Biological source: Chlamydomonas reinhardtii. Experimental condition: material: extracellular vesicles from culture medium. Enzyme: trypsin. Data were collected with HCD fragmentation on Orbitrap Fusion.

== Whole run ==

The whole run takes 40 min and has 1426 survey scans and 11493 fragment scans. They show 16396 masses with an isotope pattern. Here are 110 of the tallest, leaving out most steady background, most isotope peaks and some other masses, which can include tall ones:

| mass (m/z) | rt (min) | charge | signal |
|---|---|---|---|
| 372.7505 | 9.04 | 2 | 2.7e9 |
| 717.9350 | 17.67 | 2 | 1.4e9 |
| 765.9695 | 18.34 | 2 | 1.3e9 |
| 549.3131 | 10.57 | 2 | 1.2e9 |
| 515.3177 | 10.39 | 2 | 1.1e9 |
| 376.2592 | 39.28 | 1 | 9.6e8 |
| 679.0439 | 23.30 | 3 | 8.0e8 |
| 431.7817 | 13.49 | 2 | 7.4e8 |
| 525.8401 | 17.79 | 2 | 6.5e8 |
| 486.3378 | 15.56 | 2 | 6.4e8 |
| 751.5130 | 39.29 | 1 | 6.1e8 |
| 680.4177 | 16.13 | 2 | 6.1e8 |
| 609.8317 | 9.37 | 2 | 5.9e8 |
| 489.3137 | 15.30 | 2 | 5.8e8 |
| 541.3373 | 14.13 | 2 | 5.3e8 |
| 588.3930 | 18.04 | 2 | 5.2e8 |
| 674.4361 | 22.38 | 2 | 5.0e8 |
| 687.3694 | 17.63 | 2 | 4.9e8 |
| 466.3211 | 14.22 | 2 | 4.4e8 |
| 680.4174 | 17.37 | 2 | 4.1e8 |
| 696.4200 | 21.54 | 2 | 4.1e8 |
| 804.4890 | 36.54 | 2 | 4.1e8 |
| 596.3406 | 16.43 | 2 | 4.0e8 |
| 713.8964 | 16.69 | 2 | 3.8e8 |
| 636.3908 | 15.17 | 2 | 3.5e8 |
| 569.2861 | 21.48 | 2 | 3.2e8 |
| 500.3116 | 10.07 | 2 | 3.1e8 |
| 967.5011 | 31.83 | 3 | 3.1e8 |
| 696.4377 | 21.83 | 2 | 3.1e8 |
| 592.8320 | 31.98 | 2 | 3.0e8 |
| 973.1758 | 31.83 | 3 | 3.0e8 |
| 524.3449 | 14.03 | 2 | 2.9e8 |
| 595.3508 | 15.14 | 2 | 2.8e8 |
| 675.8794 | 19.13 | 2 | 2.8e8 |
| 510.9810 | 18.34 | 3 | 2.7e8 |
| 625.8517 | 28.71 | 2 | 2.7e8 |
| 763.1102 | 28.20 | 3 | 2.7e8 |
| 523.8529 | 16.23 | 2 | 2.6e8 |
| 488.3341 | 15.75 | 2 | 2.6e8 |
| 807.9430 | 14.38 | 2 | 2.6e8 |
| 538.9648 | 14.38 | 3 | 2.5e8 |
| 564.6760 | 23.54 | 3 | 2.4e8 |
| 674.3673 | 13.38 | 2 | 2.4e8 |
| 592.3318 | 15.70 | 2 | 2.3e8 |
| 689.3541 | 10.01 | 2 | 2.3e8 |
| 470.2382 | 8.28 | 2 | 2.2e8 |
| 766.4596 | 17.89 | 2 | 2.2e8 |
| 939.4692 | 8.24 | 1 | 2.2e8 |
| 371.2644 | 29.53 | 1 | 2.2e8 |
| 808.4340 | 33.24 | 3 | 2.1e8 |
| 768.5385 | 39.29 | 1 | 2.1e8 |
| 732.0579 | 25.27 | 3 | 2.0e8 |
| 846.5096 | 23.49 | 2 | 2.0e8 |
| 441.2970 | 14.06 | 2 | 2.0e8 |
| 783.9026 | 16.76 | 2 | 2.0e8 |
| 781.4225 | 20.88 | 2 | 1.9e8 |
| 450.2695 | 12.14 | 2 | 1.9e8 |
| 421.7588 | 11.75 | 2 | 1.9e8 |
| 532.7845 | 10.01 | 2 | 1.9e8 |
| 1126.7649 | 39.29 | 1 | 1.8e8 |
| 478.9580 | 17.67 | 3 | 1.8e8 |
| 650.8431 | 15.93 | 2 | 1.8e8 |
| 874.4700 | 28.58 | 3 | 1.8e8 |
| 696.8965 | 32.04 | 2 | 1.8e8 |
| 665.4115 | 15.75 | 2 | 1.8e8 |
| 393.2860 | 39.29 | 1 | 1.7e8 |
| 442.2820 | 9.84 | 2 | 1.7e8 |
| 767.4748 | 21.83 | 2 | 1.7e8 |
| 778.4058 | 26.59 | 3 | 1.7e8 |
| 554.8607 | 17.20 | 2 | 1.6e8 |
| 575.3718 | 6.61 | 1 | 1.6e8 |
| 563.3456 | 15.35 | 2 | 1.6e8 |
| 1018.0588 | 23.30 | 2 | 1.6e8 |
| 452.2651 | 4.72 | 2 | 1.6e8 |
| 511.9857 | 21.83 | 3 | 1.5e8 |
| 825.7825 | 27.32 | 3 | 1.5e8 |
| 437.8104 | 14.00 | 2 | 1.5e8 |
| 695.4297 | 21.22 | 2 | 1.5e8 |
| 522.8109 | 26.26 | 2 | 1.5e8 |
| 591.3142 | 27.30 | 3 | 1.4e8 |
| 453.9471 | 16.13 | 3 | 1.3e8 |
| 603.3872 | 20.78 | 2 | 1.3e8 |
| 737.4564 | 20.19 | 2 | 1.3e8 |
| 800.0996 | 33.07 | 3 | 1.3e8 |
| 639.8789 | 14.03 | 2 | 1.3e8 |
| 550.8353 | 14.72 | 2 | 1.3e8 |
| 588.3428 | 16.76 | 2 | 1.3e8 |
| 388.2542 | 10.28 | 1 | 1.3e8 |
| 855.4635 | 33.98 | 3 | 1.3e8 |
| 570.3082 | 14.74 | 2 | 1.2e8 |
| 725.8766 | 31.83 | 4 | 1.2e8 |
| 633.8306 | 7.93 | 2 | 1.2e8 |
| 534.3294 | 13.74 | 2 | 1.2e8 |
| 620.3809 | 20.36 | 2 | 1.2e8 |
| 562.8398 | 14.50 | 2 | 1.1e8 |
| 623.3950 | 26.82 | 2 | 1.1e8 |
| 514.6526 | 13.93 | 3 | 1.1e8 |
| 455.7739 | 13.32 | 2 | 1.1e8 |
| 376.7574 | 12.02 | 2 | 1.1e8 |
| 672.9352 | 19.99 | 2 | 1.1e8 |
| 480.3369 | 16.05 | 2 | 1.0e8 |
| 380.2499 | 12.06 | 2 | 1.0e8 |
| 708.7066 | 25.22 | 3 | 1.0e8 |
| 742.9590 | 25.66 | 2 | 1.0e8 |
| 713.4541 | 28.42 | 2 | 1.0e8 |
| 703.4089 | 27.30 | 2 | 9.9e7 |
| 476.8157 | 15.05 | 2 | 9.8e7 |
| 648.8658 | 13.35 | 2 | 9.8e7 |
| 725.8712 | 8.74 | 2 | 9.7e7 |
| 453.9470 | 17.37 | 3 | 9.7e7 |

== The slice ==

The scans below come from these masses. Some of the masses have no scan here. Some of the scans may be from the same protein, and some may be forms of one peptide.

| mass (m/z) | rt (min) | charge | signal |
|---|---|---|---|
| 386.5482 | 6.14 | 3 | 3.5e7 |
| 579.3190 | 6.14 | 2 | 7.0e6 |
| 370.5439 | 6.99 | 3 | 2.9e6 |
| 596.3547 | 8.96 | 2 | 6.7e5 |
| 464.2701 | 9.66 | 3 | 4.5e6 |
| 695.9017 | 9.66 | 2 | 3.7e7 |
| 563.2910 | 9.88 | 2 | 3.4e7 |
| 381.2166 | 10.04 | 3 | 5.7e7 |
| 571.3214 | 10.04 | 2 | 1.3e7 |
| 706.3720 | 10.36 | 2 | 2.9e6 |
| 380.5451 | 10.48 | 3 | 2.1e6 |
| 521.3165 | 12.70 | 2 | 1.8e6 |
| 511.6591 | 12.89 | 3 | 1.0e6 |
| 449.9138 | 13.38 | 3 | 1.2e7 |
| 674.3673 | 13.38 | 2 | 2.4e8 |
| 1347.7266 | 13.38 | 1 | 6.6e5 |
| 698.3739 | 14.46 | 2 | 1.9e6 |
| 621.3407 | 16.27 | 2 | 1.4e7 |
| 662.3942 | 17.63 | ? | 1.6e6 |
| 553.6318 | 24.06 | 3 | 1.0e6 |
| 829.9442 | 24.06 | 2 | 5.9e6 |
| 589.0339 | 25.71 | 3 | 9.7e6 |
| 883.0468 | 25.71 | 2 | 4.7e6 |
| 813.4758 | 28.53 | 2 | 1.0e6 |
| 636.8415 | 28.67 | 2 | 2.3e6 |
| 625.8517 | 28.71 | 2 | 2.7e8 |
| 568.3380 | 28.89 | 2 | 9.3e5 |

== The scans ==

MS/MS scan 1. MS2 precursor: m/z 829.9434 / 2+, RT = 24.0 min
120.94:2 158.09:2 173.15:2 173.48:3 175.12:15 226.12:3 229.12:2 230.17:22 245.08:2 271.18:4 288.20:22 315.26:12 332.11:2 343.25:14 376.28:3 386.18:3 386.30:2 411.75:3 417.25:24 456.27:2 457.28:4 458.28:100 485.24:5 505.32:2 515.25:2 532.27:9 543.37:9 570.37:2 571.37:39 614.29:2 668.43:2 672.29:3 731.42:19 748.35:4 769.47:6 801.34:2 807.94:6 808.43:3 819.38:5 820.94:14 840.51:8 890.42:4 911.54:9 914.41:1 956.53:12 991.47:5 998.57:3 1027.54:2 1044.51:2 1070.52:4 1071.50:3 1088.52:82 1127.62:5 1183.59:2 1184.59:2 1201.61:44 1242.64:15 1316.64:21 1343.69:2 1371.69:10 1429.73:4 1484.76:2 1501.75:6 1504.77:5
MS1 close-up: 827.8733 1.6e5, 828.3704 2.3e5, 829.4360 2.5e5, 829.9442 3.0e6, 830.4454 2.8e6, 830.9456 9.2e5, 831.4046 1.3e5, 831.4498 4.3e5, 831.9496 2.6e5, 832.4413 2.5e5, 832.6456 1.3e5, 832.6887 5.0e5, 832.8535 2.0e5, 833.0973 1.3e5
Peptide: (+229.16)-IDIPTAASEDELR
Est. probability: 99%
Source protein: Uncharacterized protein (CHLRE_11g468300v5, A8JC30)
Assignments: 175.12 [y1], 288.20 [y2], 417.25 [y3], 532.27 [y4], 748.35 [y6], 819.38 [y7], 890.42 [y8], 991.47 [y9], 1088.52 [y10], 1201.61 [y11], 1316.64 [y12], 343.25 [b1], 458.28 [b2], 571.37 [b3], 668.43 [b4], 769.47 [b5], 840.51 [b6], 911.54 [b7], 998.57 [b8], 1127.62 [b9], 1242.64 [b10], 1371.69 [b11], 1484.76 [b12], 158.09 [y1-NH3], 271.18 [y2-NH3], 515.25 [y4-NH3], 1070.52 [y10-H2O], 1071.50 [y10-NH3], 1183.59 [y11-H2O], 1184.59 [y11-NH3], 315.26 [a1], 543.37 [a3], 1343.69 [a11], 820.94 [precursor-H2O++], 229.12 [int DI], 245.08 [int ED], 332.11 [int SED], 230.17 [cleaved tag]

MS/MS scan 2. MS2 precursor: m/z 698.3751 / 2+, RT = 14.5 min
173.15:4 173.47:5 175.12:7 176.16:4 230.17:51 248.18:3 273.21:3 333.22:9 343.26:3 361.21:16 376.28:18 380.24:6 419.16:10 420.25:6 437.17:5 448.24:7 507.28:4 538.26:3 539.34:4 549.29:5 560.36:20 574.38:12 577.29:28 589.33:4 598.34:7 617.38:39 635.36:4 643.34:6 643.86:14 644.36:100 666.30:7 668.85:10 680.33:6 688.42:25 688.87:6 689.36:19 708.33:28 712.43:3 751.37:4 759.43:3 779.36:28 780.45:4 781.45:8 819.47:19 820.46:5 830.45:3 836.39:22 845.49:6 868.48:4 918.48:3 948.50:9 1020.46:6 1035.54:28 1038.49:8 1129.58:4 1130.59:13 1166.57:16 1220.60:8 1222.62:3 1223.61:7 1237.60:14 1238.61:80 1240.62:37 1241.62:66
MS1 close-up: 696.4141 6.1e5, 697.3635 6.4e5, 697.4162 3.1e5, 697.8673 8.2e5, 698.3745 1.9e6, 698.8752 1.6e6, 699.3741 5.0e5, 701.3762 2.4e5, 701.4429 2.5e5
Peptide: (+229.16)-MSEMAGPSK(+229.16)
Est. probability: 99%
Source protein: Pherophorin-C6 protein (Q3HTK1)
Assignments: 376.28 [y1], 560.36 [y3], 617.38 [y4], 688.42 [y5], 948.50 [y7], 1035.54 [y8], 361.21 [b1], 448.24 [b2], 577.29 [b3], 708.33 [b4], 779.36 [b5], 836.39 [b6], 1020.46 [b8], 333.22 [a1], 420.25 [a2], 549.29 [a3], 680.33 [a4], 751.37 [a5], 689.36 [precursor-H2O++], 419.16 [int SEMA], 230.17 [cleaved tag]

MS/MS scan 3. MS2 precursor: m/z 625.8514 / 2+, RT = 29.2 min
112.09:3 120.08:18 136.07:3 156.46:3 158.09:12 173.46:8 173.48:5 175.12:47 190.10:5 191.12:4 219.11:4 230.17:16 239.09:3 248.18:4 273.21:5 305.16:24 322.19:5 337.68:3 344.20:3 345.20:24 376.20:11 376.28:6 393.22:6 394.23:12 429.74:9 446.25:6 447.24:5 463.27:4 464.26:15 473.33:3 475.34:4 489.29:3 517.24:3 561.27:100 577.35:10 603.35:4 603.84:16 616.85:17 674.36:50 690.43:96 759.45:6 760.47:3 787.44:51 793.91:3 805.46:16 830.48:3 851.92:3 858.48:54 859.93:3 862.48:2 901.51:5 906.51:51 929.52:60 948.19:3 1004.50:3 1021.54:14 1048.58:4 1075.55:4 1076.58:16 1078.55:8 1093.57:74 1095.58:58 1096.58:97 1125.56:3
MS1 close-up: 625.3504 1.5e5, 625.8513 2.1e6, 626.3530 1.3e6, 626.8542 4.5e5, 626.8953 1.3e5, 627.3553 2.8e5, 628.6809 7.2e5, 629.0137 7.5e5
Peptide: (+229.16)-DTDILAAFR
Est. probability: 99%
Source protein: Ribulose bisphosphate carboxylase large chain (rbcL, P00877)
Assignments: 175.12 [y1], 322.19 [y2], 393.22 [y3], 464.26 [y4], 577.35 [y5], 690.43 [y6], 805.46 [y7], 906.51 [y8], 345.20 [b1], 446.25 [b2], 561.27 [b3], 674.36 [b4], 787.44 [b5], 858.48 [b6], 929.52 [b7], 1076.58 [b8], 158.09 [y1-NH3], 305.16 [y2-NH3], 376.20 [y3-NH3], 447.24 [y4-NH3], 394.23 [y7-H2O++], 759.45 [a5], 830.48 [a6], 616.85 [precursor-H2O++], 191.12 [int AF-CO], 219.11 [int AF], 112.09 [immonium R-NH3], 120.08 [immonium F], 230.17 [cleaved tag]

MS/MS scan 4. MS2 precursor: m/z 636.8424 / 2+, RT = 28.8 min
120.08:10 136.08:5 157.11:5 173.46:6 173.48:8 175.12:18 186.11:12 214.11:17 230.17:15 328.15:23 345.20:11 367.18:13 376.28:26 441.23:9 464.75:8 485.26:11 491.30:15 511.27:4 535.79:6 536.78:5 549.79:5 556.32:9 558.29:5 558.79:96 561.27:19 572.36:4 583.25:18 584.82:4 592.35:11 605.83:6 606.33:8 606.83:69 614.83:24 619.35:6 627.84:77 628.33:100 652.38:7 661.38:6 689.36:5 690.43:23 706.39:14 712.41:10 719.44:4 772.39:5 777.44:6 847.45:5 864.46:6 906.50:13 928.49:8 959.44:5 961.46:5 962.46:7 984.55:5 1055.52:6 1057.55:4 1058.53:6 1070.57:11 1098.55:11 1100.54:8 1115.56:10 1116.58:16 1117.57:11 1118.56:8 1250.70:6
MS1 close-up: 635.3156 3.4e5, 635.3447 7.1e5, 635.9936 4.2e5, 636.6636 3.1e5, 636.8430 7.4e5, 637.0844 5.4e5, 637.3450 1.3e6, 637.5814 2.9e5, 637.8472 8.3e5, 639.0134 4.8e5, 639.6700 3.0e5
Peptide: unidentified

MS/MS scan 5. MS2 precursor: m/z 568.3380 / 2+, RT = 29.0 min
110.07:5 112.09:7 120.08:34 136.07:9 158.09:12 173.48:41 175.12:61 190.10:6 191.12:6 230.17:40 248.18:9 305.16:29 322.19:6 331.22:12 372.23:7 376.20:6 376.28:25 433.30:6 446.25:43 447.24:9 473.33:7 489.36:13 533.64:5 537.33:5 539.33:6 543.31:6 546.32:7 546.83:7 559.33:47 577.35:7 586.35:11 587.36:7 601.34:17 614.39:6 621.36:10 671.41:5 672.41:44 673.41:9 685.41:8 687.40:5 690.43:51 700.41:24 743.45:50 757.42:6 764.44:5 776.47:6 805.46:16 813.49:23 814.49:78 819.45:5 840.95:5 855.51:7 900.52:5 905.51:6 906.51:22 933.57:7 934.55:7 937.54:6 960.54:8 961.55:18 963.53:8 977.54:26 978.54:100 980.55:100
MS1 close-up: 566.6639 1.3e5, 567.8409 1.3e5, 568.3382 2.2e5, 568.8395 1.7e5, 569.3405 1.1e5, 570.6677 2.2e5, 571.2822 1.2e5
Compared with scan 3, this peptide measures about 115.03 Da lighter. The peaks in common include that scan's y1, y2, y5, y6 and y7. Moved by the same mass: that scan's b2 to 331.22 (b1 here), b3 to 446.25 (b2 here), b4 to 559.33 (b3 here), b5 to 672.41 (b4 here), b6 to 743.45 (b5 here).
Peptide: (+229.16)-TDILAAFR
Est. probability: 99%
Source protein: Ribulose bisphosphate carboxylase large chain (rbcL, P00877)
Assignments: 175.12 [y1], 322.19 [y2], 577.35 [y5], 690.43 [y6], 805.46 [y7], 331.22 [b1], 446.25 [b2], 559.33 [b3], 672.41 [b4], 743.45 [b5], 814.49 [b6], 961.55 [b7], 158.09 [y1-NH3], 305.16 [y2-NH3], 376.20 [y3-NH3], 673.41 [y6-NH3], 112.09 [immonium R-NH3], 120.08 [immonium F], 230.17 [cleaved tag]

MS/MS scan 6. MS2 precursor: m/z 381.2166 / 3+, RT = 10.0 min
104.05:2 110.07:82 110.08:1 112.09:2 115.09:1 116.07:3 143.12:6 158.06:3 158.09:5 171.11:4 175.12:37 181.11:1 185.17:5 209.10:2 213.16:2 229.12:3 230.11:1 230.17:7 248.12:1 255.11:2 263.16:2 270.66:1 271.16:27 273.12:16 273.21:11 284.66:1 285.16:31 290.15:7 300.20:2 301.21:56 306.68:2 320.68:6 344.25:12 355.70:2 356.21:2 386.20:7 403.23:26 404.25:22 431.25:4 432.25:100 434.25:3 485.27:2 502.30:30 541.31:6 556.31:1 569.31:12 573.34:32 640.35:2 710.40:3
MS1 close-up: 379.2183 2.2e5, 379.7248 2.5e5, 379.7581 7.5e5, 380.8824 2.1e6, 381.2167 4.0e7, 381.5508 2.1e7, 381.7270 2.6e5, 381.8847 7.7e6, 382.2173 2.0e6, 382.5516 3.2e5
Peptide: (+229.16)-AMHAVIDR
Est. probability: 99%
Source protein: Ribulose bisphosphate carboxylase large chain (rbcL, P00877)
Assignments: 175.12 [y1], 290.15 [y2], 403.23 [y3], 502.30 [y4], 573.34 [y5], 710.40 [y6], 355.70 [y6++], 301.21 [b1], 432.25 [b2], 569.31 [b3], 285.16 [b3++], 640.35 [b4], 320.68 [b4++], 158.09 [y1-NH3], 273.12 [y2-NH3], 386.20 [y3-NH3], 485.27 [y4-NH3], 556.31 [y5-NH3], 273.21 [a1], 404.25 [a2], 541.31 [a3], 143.12 [int AV-CO], 171.11 [int AV], 181.11 [int HA-CO], 185.17 [int VI-CO], 209.10 [int HA], 213.16 [int VI], 229.12 [int ID], 104.05 [immonium M], 110.07 [immonium H], 112.09 [immonium R-NH3], 230.17 [cleaved tag]

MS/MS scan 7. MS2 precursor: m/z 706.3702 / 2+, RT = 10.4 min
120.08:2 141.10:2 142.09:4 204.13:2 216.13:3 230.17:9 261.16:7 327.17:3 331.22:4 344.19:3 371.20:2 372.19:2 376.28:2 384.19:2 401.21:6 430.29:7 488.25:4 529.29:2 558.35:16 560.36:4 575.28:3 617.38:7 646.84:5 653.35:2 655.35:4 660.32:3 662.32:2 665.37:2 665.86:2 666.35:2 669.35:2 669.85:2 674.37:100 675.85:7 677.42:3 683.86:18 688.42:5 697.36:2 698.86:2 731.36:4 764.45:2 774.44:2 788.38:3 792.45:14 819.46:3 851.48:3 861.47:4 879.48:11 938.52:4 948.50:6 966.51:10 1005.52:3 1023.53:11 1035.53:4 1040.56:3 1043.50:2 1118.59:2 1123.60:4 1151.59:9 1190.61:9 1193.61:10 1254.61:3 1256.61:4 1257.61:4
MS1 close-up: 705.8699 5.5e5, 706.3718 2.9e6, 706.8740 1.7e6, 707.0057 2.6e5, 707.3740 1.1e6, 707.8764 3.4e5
Against scan 2, the neutral mass is about 15.99 Da heavier. Shared peaks include scan 2's y1, y3, y4, y5, y7 and y8.
Peptide: (+229.16)-M(+15.99)SEMAGPSK(+229.16)
Est. probability: 90%
Source protein: Pherophorin-C6 protein (Q3HTK1)
Assignments: 376.28 [y1], 560.36 [y3], 617.38 [y4], 688.42 [y5], 819.46 [y6], 948.50 [y7], 1035.53 [y8], 660.32 [b4-CH4SO], 731.36 [b5-CH4SO], 788.38 [b6-CH4SO], 674.37 [precursor-CH4SO++], 697.36 [precursor-H2O++], 230.17 [cleaved tag]

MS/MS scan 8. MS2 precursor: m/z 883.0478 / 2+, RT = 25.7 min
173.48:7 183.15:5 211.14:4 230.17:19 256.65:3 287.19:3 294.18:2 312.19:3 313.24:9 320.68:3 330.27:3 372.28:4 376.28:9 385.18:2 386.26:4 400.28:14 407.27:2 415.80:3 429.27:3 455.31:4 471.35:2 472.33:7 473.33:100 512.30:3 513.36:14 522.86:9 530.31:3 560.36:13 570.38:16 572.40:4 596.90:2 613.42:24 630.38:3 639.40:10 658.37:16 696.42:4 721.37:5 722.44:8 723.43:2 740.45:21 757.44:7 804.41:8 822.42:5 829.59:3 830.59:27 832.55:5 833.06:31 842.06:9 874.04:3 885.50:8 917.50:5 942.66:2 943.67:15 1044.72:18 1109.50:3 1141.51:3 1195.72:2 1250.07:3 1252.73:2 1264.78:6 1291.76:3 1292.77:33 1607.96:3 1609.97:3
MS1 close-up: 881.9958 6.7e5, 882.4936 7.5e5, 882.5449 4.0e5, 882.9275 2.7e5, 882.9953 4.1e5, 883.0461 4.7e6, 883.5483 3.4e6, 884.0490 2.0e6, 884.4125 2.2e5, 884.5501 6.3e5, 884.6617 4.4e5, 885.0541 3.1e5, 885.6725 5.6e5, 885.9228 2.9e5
Peptide: (+229.16)-GLLGC(+47.98)TIK(+229.16)PK(+229.16)
Est. probability: 90%
Source protein: Ribulose bisphosphate carboxylase large chain (rbcL, P00877)
Assignments: 376.28 [y1], 473.33 [y2], 830.59 [y3], 943.67 [y4], 1044.72 [y5], 522.86 [y5++], 1195.72 [y6], 1252.73 [y7], 287.19 [b1], 400.28 [b2], 513.36 [b3], 570.38 [b4], 721.37 [b5], 822.42 [b6], 1292.77 [b8], 804.41 [b6-H2O], 917.50 [b7-H2O], 372.28 [a2], 1264.78 [a8], 874.04 [precursor-H2O++], 471.35 [int IK(+229.16)], 572.40 [int TIK(+229.16)], 230.17 [cleaved tag]

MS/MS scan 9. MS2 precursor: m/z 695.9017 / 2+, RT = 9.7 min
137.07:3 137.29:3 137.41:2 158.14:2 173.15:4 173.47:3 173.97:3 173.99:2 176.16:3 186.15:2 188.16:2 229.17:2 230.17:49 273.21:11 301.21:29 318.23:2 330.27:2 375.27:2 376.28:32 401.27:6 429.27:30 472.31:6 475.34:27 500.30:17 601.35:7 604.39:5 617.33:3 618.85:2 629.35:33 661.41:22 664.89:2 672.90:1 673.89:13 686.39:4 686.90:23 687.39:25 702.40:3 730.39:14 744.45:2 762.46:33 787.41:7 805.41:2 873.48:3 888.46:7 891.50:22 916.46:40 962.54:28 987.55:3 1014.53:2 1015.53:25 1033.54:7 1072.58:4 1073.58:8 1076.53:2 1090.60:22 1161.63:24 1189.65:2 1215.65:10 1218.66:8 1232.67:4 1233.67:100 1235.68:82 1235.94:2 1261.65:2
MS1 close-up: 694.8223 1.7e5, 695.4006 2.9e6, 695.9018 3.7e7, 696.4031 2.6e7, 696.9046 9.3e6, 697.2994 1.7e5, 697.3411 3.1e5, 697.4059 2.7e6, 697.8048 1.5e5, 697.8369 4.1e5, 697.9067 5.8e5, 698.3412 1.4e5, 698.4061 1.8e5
Peptide: (+229.16)-AQAETGEVK(+229.16)
Est. probability: 99%
Source protein: Ribulose bisphosphate carboxylase large chain (rbcL, P00877)
Assignments: 376.28 [y1], 475.34 [y2], 604.39 [y3], 661.41 [y4], 762.46 [y5], 891.50 [y6], 962.54 [y7], 1090.60 [y8], 301.21 [b1], 429.27 [b2], 500.30 [b3], 629.35 [b4], 730.39 [b5], 787.41 [b6], 916.46 [b7], 1015.53 [b8], 744.45 [y5-H2O], 873.48 [y6-H2O], 1072.58 [y8-H2O], 1073.58 [y8-NH3], 273.21 [a1], 401.27 [a2], 472.31 [a3], 601.35 [a4], 888.46 [a7], 686.90 [precursor-H2O++], 687.39 [precursor-NH3++], 230.17 [cleaved tag]

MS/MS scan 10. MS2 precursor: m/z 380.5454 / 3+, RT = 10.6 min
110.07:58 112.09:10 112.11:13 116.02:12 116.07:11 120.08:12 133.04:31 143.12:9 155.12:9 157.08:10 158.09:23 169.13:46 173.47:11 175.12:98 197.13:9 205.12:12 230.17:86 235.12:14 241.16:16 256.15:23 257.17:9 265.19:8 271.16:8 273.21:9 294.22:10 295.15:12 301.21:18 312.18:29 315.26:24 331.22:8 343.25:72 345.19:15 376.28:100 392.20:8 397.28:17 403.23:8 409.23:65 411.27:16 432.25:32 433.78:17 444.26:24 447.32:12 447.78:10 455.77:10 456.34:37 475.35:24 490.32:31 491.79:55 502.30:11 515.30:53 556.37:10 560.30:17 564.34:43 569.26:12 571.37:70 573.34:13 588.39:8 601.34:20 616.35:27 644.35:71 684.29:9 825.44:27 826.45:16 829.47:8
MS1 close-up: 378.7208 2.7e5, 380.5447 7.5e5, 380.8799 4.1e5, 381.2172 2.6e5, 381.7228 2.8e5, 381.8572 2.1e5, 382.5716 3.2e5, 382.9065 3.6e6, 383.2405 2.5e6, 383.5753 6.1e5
Peptide: (+229.16)-LIDC(+57.02)PHR
Est. probability: 95%
Source protein: SRCR domain-containing protein (CHLRE_02g097213v5, A0A2K3E210)
Assignments: 175.12 [y1], 312.18 [y2], 409.23 [y3], 205.12 [y3++], 569.26 [y4], 684.29 [y5], 343.25 [b1], 456.34 [b2], 571.37 [b3], 158.09 [y1-NH3], 295.15 [y2-NH3], 392.20 [y3-NH3], 315.26 [a1], 110.07 [immonium H], 112.09 [immonium R-NH3], 133.04 [immonium C(cam)], 230.17 [cleaved tag]

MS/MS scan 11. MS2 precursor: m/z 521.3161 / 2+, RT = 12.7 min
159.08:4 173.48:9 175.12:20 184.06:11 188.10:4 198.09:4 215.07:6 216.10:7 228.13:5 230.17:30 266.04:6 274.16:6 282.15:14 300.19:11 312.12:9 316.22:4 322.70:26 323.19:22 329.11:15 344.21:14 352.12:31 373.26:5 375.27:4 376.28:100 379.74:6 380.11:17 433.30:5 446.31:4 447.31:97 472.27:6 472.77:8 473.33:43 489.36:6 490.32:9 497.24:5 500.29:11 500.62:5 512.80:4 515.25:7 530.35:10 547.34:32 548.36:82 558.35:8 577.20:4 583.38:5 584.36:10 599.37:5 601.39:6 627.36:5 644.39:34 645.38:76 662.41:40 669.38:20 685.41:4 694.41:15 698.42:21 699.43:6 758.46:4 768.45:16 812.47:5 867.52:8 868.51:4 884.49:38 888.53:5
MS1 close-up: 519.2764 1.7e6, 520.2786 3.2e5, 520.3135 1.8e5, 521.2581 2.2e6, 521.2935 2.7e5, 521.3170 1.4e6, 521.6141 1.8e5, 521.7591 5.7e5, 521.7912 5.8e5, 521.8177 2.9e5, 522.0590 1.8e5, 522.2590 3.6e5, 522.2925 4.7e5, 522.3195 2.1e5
Peptide: (+229.16)-NPVEVVR
Est. probability: 35%
Alternative assignments: none of these [65%]
Source protein: NADPH:adrenodoxin oxidoreductase, mitochondrial (CHLRE_13g562550v5, A0A2K3CZ17), if the peptide is right
Assignments: 175.12 [y1], 373.26 [y3], 698.42 [y6], 344.21 [b1], 669.38 [b4], 768.45 [b5], 867.52 [b6], 316.22 [a1], 512.80 [precursor-NH3++], 230.17 [cleaved tag]

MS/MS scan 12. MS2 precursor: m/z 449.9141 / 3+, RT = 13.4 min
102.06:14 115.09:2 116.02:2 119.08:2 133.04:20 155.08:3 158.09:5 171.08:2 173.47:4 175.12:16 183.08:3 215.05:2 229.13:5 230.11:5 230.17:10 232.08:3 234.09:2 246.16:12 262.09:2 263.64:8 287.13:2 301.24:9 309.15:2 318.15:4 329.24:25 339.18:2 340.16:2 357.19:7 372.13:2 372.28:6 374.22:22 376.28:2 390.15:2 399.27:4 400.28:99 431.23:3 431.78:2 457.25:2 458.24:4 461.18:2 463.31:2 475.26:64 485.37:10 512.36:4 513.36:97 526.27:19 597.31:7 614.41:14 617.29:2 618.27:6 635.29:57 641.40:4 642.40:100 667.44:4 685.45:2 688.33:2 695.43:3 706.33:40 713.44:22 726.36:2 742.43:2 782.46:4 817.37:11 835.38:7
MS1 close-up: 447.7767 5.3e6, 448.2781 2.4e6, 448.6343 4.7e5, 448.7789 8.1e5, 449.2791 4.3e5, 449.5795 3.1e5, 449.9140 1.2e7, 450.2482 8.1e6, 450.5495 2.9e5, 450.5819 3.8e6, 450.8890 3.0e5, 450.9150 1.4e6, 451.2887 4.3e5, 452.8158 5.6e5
Peptide: (+229.16)-VALEAC(+57.02)TQAR
Est. probability: 99%
Source protein: Ribulose bisphosphate carboxylase large chain (rbcL, P00877)
Assignments: 175.12 [y1], 246.16 [y2], 374.22 [y3], 475.26 [y4], 635.29 [y5], 318.15 [y5++], 706.33 [y6], 835.38 [y7], 329.24 [b1], 400.28 [b2], 513.36 [b3], 642.40 [b4], 713.44 [b5], 158.09 [y1-NH3], 229.13 [y2-NH3], 357.19 [y3-NH3], 457.25 [y4-H2O], 458.24 [y4-NH3], 617.29 [y5-H2O], 618.27 [y5-NH3], 309.15 [y5-H2O++], 688.33 [y6-H2O], 817.37 [y7-H2O], 695.43 [b5-H2O], 301.24 [a1], 372.28 [a2], 485.37 [a3], 614.41 [a4], 685.45 [a5], 230.11 [int TQ], 232.08 [int AC(+57.02)], 234.09 [int C(+57.02)T-CO], 262.09 [int C(+57.02)T], 372.13 [int C(+57.02)TQ-H2O], 390.15 [int C(+57.02)TQ], 461.18 [int AC(+57.02)TQ], 102.06 [immonium E], 133.04 [immonium C(cam)], 230.17 [cleaved tag]

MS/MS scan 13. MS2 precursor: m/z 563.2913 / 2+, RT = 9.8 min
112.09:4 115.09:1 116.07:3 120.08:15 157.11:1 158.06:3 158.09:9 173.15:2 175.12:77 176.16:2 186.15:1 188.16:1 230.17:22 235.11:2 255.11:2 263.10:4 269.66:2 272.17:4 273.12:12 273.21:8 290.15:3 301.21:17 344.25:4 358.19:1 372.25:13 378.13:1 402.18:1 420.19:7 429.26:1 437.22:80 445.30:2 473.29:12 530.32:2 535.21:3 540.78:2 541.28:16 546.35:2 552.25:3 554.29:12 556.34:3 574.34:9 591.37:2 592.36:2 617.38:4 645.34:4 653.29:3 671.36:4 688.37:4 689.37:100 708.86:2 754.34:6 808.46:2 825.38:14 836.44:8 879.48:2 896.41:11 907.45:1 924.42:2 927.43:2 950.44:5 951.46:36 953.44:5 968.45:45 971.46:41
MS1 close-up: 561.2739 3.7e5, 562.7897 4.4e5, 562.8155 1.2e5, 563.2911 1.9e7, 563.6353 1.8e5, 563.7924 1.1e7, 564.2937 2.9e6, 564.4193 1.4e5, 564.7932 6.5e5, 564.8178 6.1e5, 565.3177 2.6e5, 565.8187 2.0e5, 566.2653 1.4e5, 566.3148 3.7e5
Peptide: (+229.16)-AATTDFDR
Est. probability: 99%
Source protein: Large ribosomal subunit protein eL14 domain-containing protein (CHLRE_17g701200v5, A8IQE3)
Assignments: 175.12 [y1], 290.15 [y2], 437.22 [y3], 552.25 [y4], 653.29 [y5], 754.34 [y6], 825.38 [y7], 301.21 [b1], 372.25 [b2], 473.29 [b3], 574.34 [b4], 689.37 [b5], 836.44 [b6], 951.46 [b7], 157.11 [y1-H2O], 158.09 [y1-NH3], 273.12 [y2-NH3], 420.19 [y3-NH3], 535.21 [y4-NH3], 556.34 [b4-H2O], 671.36 [b5-H2O], 273.21 [a1], 344.25 [a2], 445.30 [a3], 546.35 [a4], 554.29 [precursor-H2O++], 235.11 [int DF-CO], 263.10 [int DF], 378.13 [int DFD], 112.09 [immonium R-NH3], 120.08 [immonium F], 230.17 [cleaved tag]

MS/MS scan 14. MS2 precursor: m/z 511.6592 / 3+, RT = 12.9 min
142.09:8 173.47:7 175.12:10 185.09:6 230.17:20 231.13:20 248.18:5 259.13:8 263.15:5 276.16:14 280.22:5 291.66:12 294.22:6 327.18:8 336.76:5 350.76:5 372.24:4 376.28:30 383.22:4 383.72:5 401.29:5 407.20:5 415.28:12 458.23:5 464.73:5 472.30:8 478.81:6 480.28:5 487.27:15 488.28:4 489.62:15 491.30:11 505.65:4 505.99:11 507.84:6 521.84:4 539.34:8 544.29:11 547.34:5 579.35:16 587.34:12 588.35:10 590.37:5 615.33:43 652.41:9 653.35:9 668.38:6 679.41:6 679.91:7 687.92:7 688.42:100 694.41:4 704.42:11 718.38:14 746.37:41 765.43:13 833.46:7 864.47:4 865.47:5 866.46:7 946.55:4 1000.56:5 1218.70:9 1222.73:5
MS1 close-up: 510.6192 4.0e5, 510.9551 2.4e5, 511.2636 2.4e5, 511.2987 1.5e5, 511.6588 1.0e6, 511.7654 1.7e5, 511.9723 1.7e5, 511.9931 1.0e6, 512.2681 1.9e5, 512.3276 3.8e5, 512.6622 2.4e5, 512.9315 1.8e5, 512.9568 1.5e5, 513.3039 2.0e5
Peptide: (+229.16)-K(+229.16)IENVDK(+229.16)
Est. probability: 99%
Source protein: Uncharacterized protein (CHLRE_06g282200v5, A0A2K3DPR9)
Assignments: 376.28 [y1], 491.30 [y2], 590.37 [y3], 704.42 [y4], 833.46 [y5], 946.55 [y6], 294.22 [b1++], 350.76 [b2++], 415.28 [b3++], 472.30 [b4++], 521.84 [b5++], 579.35 [b6++], 505.65 [precursor-H2O+++], 505.99 [precursor-NH3+++], 230.17 [cleaved tag]

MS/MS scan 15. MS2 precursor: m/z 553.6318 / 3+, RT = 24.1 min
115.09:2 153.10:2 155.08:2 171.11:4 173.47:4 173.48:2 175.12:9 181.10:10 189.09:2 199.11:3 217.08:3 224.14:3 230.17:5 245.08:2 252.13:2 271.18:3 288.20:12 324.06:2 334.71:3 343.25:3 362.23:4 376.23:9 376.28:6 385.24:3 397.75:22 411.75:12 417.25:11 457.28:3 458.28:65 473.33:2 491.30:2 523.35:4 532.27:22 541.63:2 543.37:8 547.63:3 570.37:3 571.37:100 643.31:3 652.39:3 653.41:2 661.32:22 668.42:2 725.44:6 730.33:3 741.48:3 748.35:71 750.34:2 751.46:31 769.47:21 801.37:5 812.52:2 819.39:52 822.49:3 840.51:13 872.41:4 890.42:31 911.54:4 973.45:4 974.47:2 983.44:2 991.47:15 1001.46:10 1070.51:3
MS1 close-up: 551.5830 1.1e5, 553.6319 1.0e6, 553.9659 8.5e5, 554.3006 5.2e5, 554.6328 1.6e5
Same neutral mass as scan 1, at another charge and at about the same time. Recurring here: that scan's y1, y2, y3, y4, y6, y7, y8 and y9.
Peptide: (+229.16)-IDIPTAASEDELR
Est. probability: 99%
Source protein: Uncharacterized protein (CHLRE_11g468300v5, A8JC30)
Assignments: 175.12 [y1], 288.20 [y2], 417.25 [y3], 532.27 [y4], 661.32 [y5], 748.35 [y6], 819.39 [y7], 890.42 [y8], 991.47 [y9], 343.25 [b1], 458.28 [b2], 571.37 [b3], 668.42 [b4], 769.47 [b5], 840.51 [b6], 911.54 [b7], 271.18 [y2-NH3], 643.31 [y5-H2O], 730.33 [y6-H2O], 801.37 [y7-H2O], 872.41 [y8-H2O], 1070.51 [y10-H2O], 751.46 [b5-H2O], 822.49 [b6-H2O], 543.37 [a3], 547.63 [precursor-H2O+++], 171.11 [int PT-CO], 181.10 [int PT-H2O], 189.09 [int SE-CO], 199.11 [int PT], 217.08 [int SE], 245.08 [int ED], 230.17 [cleaved tag]

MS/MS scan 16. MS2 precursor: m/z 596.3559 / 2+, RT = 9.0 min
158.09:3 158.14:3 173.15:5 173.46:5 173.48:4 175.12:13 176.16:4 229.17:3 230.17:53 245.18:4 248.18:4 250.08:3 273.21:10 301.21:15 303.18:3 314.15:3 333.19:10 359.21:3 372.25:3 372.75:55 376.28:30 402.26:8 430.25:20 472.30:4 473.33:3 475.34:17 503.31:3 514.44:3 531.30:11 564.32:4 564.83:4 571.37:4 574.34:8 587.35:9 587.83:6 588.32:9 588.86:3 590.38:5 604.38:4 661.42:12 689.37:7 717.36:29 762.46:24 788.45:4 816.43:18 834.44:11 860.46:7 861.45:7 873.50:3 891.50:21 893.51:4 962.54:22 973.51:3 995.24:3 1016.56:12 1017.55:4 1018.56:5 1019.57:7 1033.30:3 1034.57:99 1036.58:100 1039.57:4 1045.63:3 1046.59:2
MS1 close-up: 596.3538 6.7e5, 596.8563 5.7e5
Compared with scan 9, the neutral mass is about 199.09 Da lighter. Shared peaks include scan 9's b1, y1, y2, y3, y4, y5 and y6. Moved by the same mass: scan 9's b4 to 430.25 (b2 here), b5 to 531.30 (b3 here), b6 to 588.32 (b4 here), b7 to 717.36 (b5 here), b8 to 816.43 (b6 here).
Peptide: (+229.16)-AETGEVK(+229.16)
Est. probability: 99%
Source protein: Ribulose bisphosphate carboxylase large chain (rbcL, P00877)
Assignments: 376.28 [y1], 475.34 [y2], 604.38 [y3], 661.42 [y4], 762.46 [y5], 891.50 [y6], 301.21 [b1], 430.25 [b2], 531.30 [b3], 588.32 [b4], 717.36 [b5], 816.43 [b6], 273.21 [a1], 402.26 [a2], 503.31 [a3], 587.35 [precursor-H2O++], 230.17 [cleaved tag]

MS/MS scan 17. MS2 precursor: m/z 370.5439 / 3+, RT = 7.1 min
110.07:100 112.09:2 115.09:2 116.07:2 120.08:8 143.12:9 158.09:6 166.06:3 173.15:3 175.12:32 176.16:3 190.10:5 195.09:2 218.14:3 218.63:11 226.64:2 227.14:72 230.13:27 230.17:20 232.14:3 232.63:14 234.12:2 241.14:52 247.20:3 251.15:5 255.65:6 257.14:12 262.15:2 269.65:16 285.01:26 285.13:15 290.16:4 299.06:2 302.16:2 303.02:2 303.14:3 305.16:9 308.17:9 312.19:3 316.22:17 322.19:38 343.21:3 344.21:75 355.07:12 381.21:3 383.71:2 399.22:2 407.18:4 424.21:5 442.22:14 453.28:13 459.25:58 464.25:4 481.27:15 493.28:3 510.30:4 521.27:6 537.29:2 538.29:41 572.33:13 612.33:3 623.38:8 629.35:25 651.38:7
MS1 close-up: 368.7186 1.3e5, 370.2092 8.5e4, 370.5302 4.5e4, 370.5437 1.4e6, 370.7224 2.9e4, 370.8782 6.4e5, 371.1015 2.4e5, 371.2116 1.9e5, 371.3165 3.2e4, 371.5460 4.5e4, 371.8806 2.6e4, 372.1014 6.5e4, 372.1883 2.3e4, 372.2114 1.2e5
Peptide: (+229.16)-NHGIHFR
Est. probability: 99%
Source protein: Ribulose bisphosphate carboxylase large chain (rbcL, P00877)
Assignments: 175.12 [y1], 322.19 [y2], 459.25 [y3], 230.13 [y3++], 572.33 [y4], 629.35 [y5], 383.71 [y6++], 344.21 [b1], 481.27 [b2], 241.14 [b2++], 538.29 [b3], 269.65 [b3++], 651.38 [b4], 158.09 [y1-NH3], 305.16 [y2-NH3], 442.22 [y3-NH3], 612.33 [y5-NH3], 464.25 [b2-NH3], 232.14 [b2-H2O++], 232.63 [b2-NH3++], 521.27 [b3-NH3], 316.22 [a1], 453.28 [a2], 510.30 [a3], 623.38 [a4], 195.09 [int HG], 251.15 [int IH], 257.14 [int HF-CO], 285.13 [int HF], 308.17 [int HGI], 110.07 [immonium H], 112.09 [immonium R-NH3], 120.08 [immonium F], 230.17 [cleaved tag]

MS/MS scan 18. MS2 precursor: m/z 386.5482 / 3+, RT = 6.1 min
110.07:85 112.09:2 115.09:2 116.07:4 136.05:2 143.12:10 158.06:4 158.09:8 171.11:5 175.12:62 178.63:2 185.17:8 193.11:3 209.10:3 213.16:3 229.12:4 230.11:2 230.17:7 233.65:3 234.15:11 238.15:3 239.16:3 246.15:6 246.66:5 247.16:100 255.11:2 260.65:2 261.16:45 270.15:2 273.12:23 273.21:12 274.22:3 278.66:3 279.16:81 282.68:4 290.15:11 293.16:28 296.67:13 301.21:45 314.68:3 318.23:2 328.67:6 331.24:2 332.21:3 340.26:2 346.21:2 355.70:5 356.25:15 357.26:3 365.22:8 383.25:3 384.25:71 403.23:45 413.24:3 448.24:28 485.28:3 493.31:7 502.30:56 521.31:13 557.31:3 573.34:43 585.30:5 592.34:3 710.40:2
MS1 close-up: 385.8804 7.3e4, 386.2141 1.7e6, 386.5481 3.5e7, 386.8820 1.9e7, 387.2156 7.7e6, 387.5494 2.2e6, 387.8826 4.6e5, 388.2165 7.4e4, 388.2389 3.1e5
Against scan 6, this peptide measures about 15.99 Da heavier. The peaks in common include that scan's b1, y1, y2, y3, y4, y5, y6 and y6++. Moved by the same mass, divided by the ion's charge: scan 6's b2 to 448.24, b3 to 585.30, b3++ to 293.16, b4++ to 328.67.
Peptide: (+229.16)-AM(+15.99)HAVIDR
Est. probability: 99%
Source protein: Ribulose bisphosphate carboxylase large chain (rbcL, P00877)
Assignments: 175.12 [y1], 290.15 [y2], 403.23 [y3], 502.30 [y4], 573.34 [y5], 710.40 [y6], 355.70 [y6++], 301.21 [b1], 448.24 [b2], 585.30 [b3], 293.16 [b3++], 328.67 [b4++], 158.09 [y1-NH3], 273.12 [y2-NH3], 485.28 [y4-NH3], 278.66 [y5-NH3++], 384.25 [b2-CH4SO], 521.31 [b3-CH4SO], 592.34 [b4-CH4SO], 273.21 [a1], 557.31 [a3], 365.22 [precursor-CH4SO+++], 143.12 [int AV-CO], 171.11 [int AV], 185.17 [int VI-CO], 209.10 [int HA], 213.16 [int VI], 229.12 [int ID], 110.07 [immonium H], 112.09 [immonium R-NH3], 230.17 [cleaved tag]

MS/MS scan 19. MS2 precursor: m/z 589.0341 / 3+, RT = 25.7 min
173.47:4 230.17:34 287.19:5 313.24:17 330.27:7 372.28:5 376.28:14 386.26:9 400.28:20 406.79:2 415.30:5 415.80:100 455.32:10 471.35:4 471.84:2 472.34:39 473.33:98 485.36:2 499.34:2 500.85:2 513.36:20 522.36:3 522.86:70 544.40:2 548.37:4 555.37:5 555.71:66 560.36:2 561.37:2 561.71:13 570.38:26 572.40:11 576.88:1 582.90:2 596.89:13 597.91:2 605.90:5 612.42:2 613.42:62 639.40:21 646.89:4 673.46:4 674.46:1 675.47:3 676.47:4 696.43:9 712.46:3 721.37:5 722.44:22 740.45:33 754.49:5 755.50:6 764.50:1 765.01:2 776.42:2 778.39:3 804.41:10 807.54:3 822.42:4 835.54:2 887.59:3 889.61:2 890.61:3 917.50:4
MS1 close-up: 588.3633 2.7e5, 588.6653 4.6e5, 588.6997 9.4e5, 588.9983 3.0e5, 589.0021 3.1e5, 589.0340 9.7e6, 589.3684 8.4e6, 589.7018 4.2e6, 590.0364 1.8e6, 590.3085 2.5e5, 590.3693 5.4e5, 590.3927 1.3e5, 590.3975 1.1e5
Same neutral mass as scan 8, at another charge and at about the same time. The peaks in common include that scan's b2, b3, b4, b5, b6, y1, y2 and y5++.
Peptide: (+229.16)-GLLGC(+47.98)TIK(+229.16)PK(+229.16)
Est. probability: 90%
Source protein: Ribulose bisphosphate carboxylase large chain (rbcL, P00877)
Assignments: 376.28 [y1], 473.33 [y2], 415.80 [y3++], 472.34 [y4++], 522.86 [y5++], 287.19 [b1], 400.28 [b2], 513.36 [b3], 570.38 [b4], 721.37 [b5], 822.42 [b6], 646.89 [b8++], 455.32 [y2-H2O], 804.41 [b6-H2O], 917.50 [b7-H2O], 372.28 [a2], 485.36 [a3], 471.35 [int IK(+229.16)], 572.40 [int TIK(+229.16)], 230.17 [cleaved tag]

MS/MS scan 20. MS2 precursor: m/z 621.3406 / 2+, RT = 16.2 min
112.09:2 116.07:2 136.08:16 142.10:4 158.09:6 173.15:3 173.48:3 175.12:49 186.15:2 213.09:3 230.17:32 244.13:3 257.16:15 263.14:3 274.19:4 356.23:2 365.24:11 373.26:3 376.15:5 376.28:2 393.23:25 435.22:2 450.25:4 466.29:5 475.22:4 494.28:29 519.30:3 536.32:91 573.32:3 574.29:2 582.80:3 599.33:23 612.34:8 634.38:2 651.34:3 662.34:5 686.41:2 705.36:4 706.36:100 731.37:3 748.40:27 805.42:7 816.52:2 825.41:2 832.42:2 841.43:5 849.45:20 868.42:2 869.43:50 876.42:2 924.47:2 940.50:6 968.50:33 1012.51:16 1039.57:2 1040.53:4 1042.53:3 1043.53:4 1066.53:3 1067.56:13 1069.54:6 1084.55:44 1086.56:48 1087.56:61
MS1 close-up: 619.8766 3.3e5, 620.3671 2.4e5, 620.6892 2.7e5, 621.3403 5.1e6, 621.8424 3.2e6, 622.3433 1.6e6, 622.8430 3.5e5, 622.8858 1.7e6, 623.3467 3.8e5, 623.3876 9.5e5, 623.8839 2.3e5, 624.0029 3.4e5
Peptide: (+229.16)-YTPDYVVR
Est. probability: 99%
Source protein: Ribulose bisphosphate carboxylase large chain (rbcL, P00877)
Assignments: 175.12 [y1], 274.19 [y2], 373.26 [y3], 536.32 [y4], 651.34 [y5], 748.40 [y6], 849.45 [y7], 393.23 [b1], 494.28 [b2], 706.36 [b4], 869.43 [b5], 968.50 [b6], 1067.56 [b7], 158.09 [y1-NH3], 257.16 [y2-NH3], 356.23 [y3-NH3], 519.30 [y4-NH3], 731.37 [y6-NH3], 832.42 [y7-NH3], 573.32 [b3-H2O], 365.24 [a1], 466.29 [a2], 841.43 [a5], 940.50 [a6], 1039.57 [a7], 612.34 [precursor-H2O++], 213.09 [int PD], 263.14 [int YV], 376.15 [int PDY], 475.22 [int PDYV], 574.29 [int PDYVV], 112.09 [immonium R-NH3], 136.08 [immonium Y], 230.17 [cleaved tag]

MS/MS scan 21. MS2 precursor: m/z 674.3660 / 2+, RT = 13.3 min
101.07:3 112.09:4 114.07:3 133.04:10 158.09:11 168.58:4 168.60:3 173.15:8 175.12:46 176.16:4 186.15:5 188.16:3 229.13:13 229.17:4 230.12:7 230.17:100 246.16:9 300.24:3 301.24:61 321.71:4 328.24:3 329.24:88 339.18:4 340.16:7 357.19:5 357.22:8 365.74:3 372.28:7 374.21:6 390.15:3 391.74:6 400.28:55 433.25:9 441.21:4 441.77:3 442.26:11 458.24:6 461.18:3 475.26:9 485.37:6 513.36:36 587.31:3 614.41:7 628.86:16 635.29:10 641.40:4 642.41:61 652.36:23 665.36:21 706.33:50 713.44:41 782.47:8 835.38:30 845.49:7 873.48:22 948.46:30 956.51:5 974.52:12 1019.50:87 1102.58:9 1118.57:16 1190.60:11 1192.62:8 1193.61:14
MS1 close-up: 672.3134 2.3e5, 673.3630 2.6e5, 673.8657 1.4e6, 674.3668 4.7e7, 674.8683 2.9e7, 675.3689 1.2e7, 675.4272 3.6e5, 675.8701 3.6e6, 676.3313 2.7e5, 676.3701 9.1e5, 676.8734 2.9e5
The same neutral mass as scan 12, in a different charge state and at about the same time. Recurring here: scan 12's b5, y1, y2, y3, y4, y5, y6 and y7.
Peptide: (+229.16)-VALEAC(+57.02)TQAR
Est. probability: 99%
Source protein: Ribulose bisphosphate carboxylase large chain (rbcL, P00877)
Assignments: 175.12 [y1], 246.16 [y2], 374.21 [y3], 475.26 [y4], 635.29 [y5], 706.33 [y6], 835.38 [y7], 948.46 [y8], 1019.50 [y9], 329.24 [b1], 400.28 [b2], 513.36 [b3], 642.41 [b4], 713.44 [b5], 873.48 [b6], 974.52 [b7], 1102.58 [b8], 158.09 [y1-NH3], 229.13 [y2-NH3], 357.19 [y3-NH3], 458.24 [y4-NH3], 956.51 [b7-H2O], 301.24 [a1], 372.28 [a2], 485.37 [a3], 614.41 [a4], 665.36 [precursor-H2O++], 230.12 [int TQ], 390.15 [int C(+57.02)TQ], 461.18 [int AC(+57.02)TQ], 101.07 [immonium Q], 112.09 [immonium R-NH3], 133.04 [immonium C(cam)], 230.17 [cleaved tag]

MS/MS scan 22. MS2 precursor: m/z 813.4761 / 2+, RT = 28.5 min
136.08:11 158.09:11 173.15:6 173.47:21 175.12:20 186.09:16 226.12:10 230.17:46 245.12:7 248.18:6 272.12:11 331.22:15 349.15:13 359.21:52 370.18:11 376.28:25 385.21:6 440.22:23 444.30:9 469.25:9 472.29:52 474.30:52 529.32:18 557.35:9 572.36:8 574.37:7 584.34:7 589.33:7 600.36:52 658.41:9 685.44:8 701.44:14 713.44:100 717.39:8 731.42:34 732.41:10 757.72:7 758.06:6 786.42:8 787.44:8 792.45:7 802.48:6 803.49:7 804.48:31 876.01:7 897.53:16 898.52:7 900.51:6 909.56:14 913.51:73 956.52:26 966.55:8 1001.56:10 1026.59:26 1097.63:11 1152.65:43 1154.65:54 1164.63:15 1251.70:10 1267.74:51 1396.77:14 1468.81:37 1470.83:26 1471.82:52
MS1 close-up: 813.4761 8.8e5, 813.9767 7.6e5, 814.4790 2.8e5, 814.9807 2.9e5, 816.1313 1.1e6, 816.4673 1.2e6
Peptide: (+229.16)-ELGALPVQDVISR
Est. probability: 99%
Source protein: threonine--tRNA ligase (CHLRE_10g421600v5, A0A2K3D985)
Assignments: 175.12 [y1], 474.30 [y4], 589.33 [y5], 717.39 [y6], 913.51 [y8], 1026.59 [y9], 1097.63 [y10], 1154.65 [y11], 1267.74 [y12], 359.21 [b1], 472.29 [b2], 529.32 [b3], 600.36 [b4], 713.44 [b5], 909.56 [b7], 1152.65 [b9], 1251.70 [b10], 158.09 [y1-NH3], 245.12 [y2-NH3], 331.22 [a1], 444.30 [a2], 572.36 [a4], 685.44 [a5], 804.48 [precursor-H2O++], 440.22 [int PVQD], 230.17 [cleaved tag]

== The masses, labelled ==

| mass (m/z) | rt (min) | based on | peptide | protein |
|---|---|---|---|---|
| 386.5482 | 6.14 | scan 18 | (+229.16)-AM(+15.99)HAVIDR | rbcL |
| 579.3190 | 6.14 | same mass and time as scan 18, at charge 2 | (+229.16)-AM(+15.99)HAVIDR | rbcL |
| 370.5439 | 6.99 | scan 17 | (+229.16)-NHGIHFR | rbcL |
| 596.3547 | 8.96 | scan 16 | (+229.16)-AETGEVK(+229.16) | rbcL |
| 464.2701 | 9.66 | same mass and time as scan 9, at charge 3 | (+229.16)-AQAETGEVK(+229.16) | rbcL |
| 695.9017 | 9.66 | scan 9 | (+229.16)-AQAETGEVK(+229.16) | rbcL |
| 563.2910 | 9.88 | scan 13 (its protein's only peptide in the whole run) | (+229.16)-AATTDFDR | Large ribosomal subunit protein eL14 domain-containing protein (A8IQE3) (rests on one peptide) |
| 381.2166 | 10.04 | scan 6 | (+229.16)-AMHAVIDR | rbcL |
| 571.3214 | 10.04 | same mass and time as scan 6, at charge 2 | (+229.16)-AMHAVIDR | rbcL |
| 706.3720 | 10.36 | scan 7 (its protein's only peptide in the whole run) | (+229.16)-M(+15.99)SEMAGPSK(+229.16) | Pherophorin-C6 protein (Q3HTK1) (rests on one peptide) |
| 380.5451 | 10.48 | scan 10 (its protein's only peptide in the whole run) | (+229.16)-LIDC(+57.02)PHR | SRCR domain-containing protein (A0A2K3E210) (rests on one peptide) |
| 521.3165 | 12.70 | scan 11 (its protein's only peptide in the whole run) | (+229.16)-NPVEVVR (only a guess) | NADPH:adrenodoxin oxidoreductase, mitochondrial (A0A2K3CZ17), if the peptide is right (rests on one peptide) |
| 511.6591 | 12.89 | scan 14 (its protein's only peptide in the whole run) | (+229.16)-K(+229.16)IENVDK(+229.16) | Uncharacterized protein (A0A2K3DPR9) (rests on one peptide) |
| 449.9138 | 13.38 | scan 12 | (+229.16)-VALEAC(+57.02)TQAR | rbcL |
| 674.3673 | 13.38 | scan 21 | (+229.16)-VALEAC(+57.02)TQAR | rbcL |
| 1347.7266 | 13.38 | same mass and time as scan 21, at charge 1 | (+229.16)-VALEAC(+57.02)TQAR | rbcL |
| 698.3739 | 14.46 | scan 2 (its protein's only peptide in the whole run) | (+229.16)-MSEMAGPSK(+229.16) | Pherophorin-C6 protein (Q3HTK1) (rests on one peptide) |
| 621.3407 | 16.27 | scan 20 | (+229.16)-YTPDYVVR | rbcL |
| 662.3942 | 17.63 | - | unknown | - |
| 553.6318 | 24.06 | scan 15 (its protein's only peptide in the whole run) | (+229.16)-IDIPTAASEDELR | Uncharacterized protein (A8JC30) (rests on one peptide) |
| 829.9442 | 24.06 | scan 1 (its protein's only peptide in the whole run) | (+229.16)-IDIPTAASEDELR | Uncharacterized protein (A8JC30) (rests on one peptide) |
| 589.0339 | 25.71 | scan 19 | (+229.16)-GLLGC(+47.98)TIK(+229.16)PK(+229.16) | rbcL |
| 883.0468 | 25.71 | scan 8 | (+229.16)-GLLGC(+47.98)TIK(+229.16)PK(+229.16) | rbcL |
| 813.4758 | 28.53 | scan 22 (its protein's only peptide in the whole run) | (+229.16)-ELGALPVQDVISR | threonine--tRNA ligase (A0A2K3D985) (rests on one peptide) |
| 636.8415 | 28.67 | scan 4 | unknown | - |
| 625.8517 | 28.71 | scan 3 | (+229.16)-DTDILAAFR | rbcL |
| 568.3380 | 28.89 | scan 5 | (+229.16)-TDILAAFR | rbcL |

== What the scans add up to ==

- Scans 3, 5, 6, 8, 9, 12, 16, 17, 18, 19, 20 and 21: 9 peptides of Ribulose bisphosphate carboxylase large chain (rbcL, P00877). These scans cover residues 25-41, 168-177, 228-236, 296-303, 306-312 and 422-431 of its 475 residues.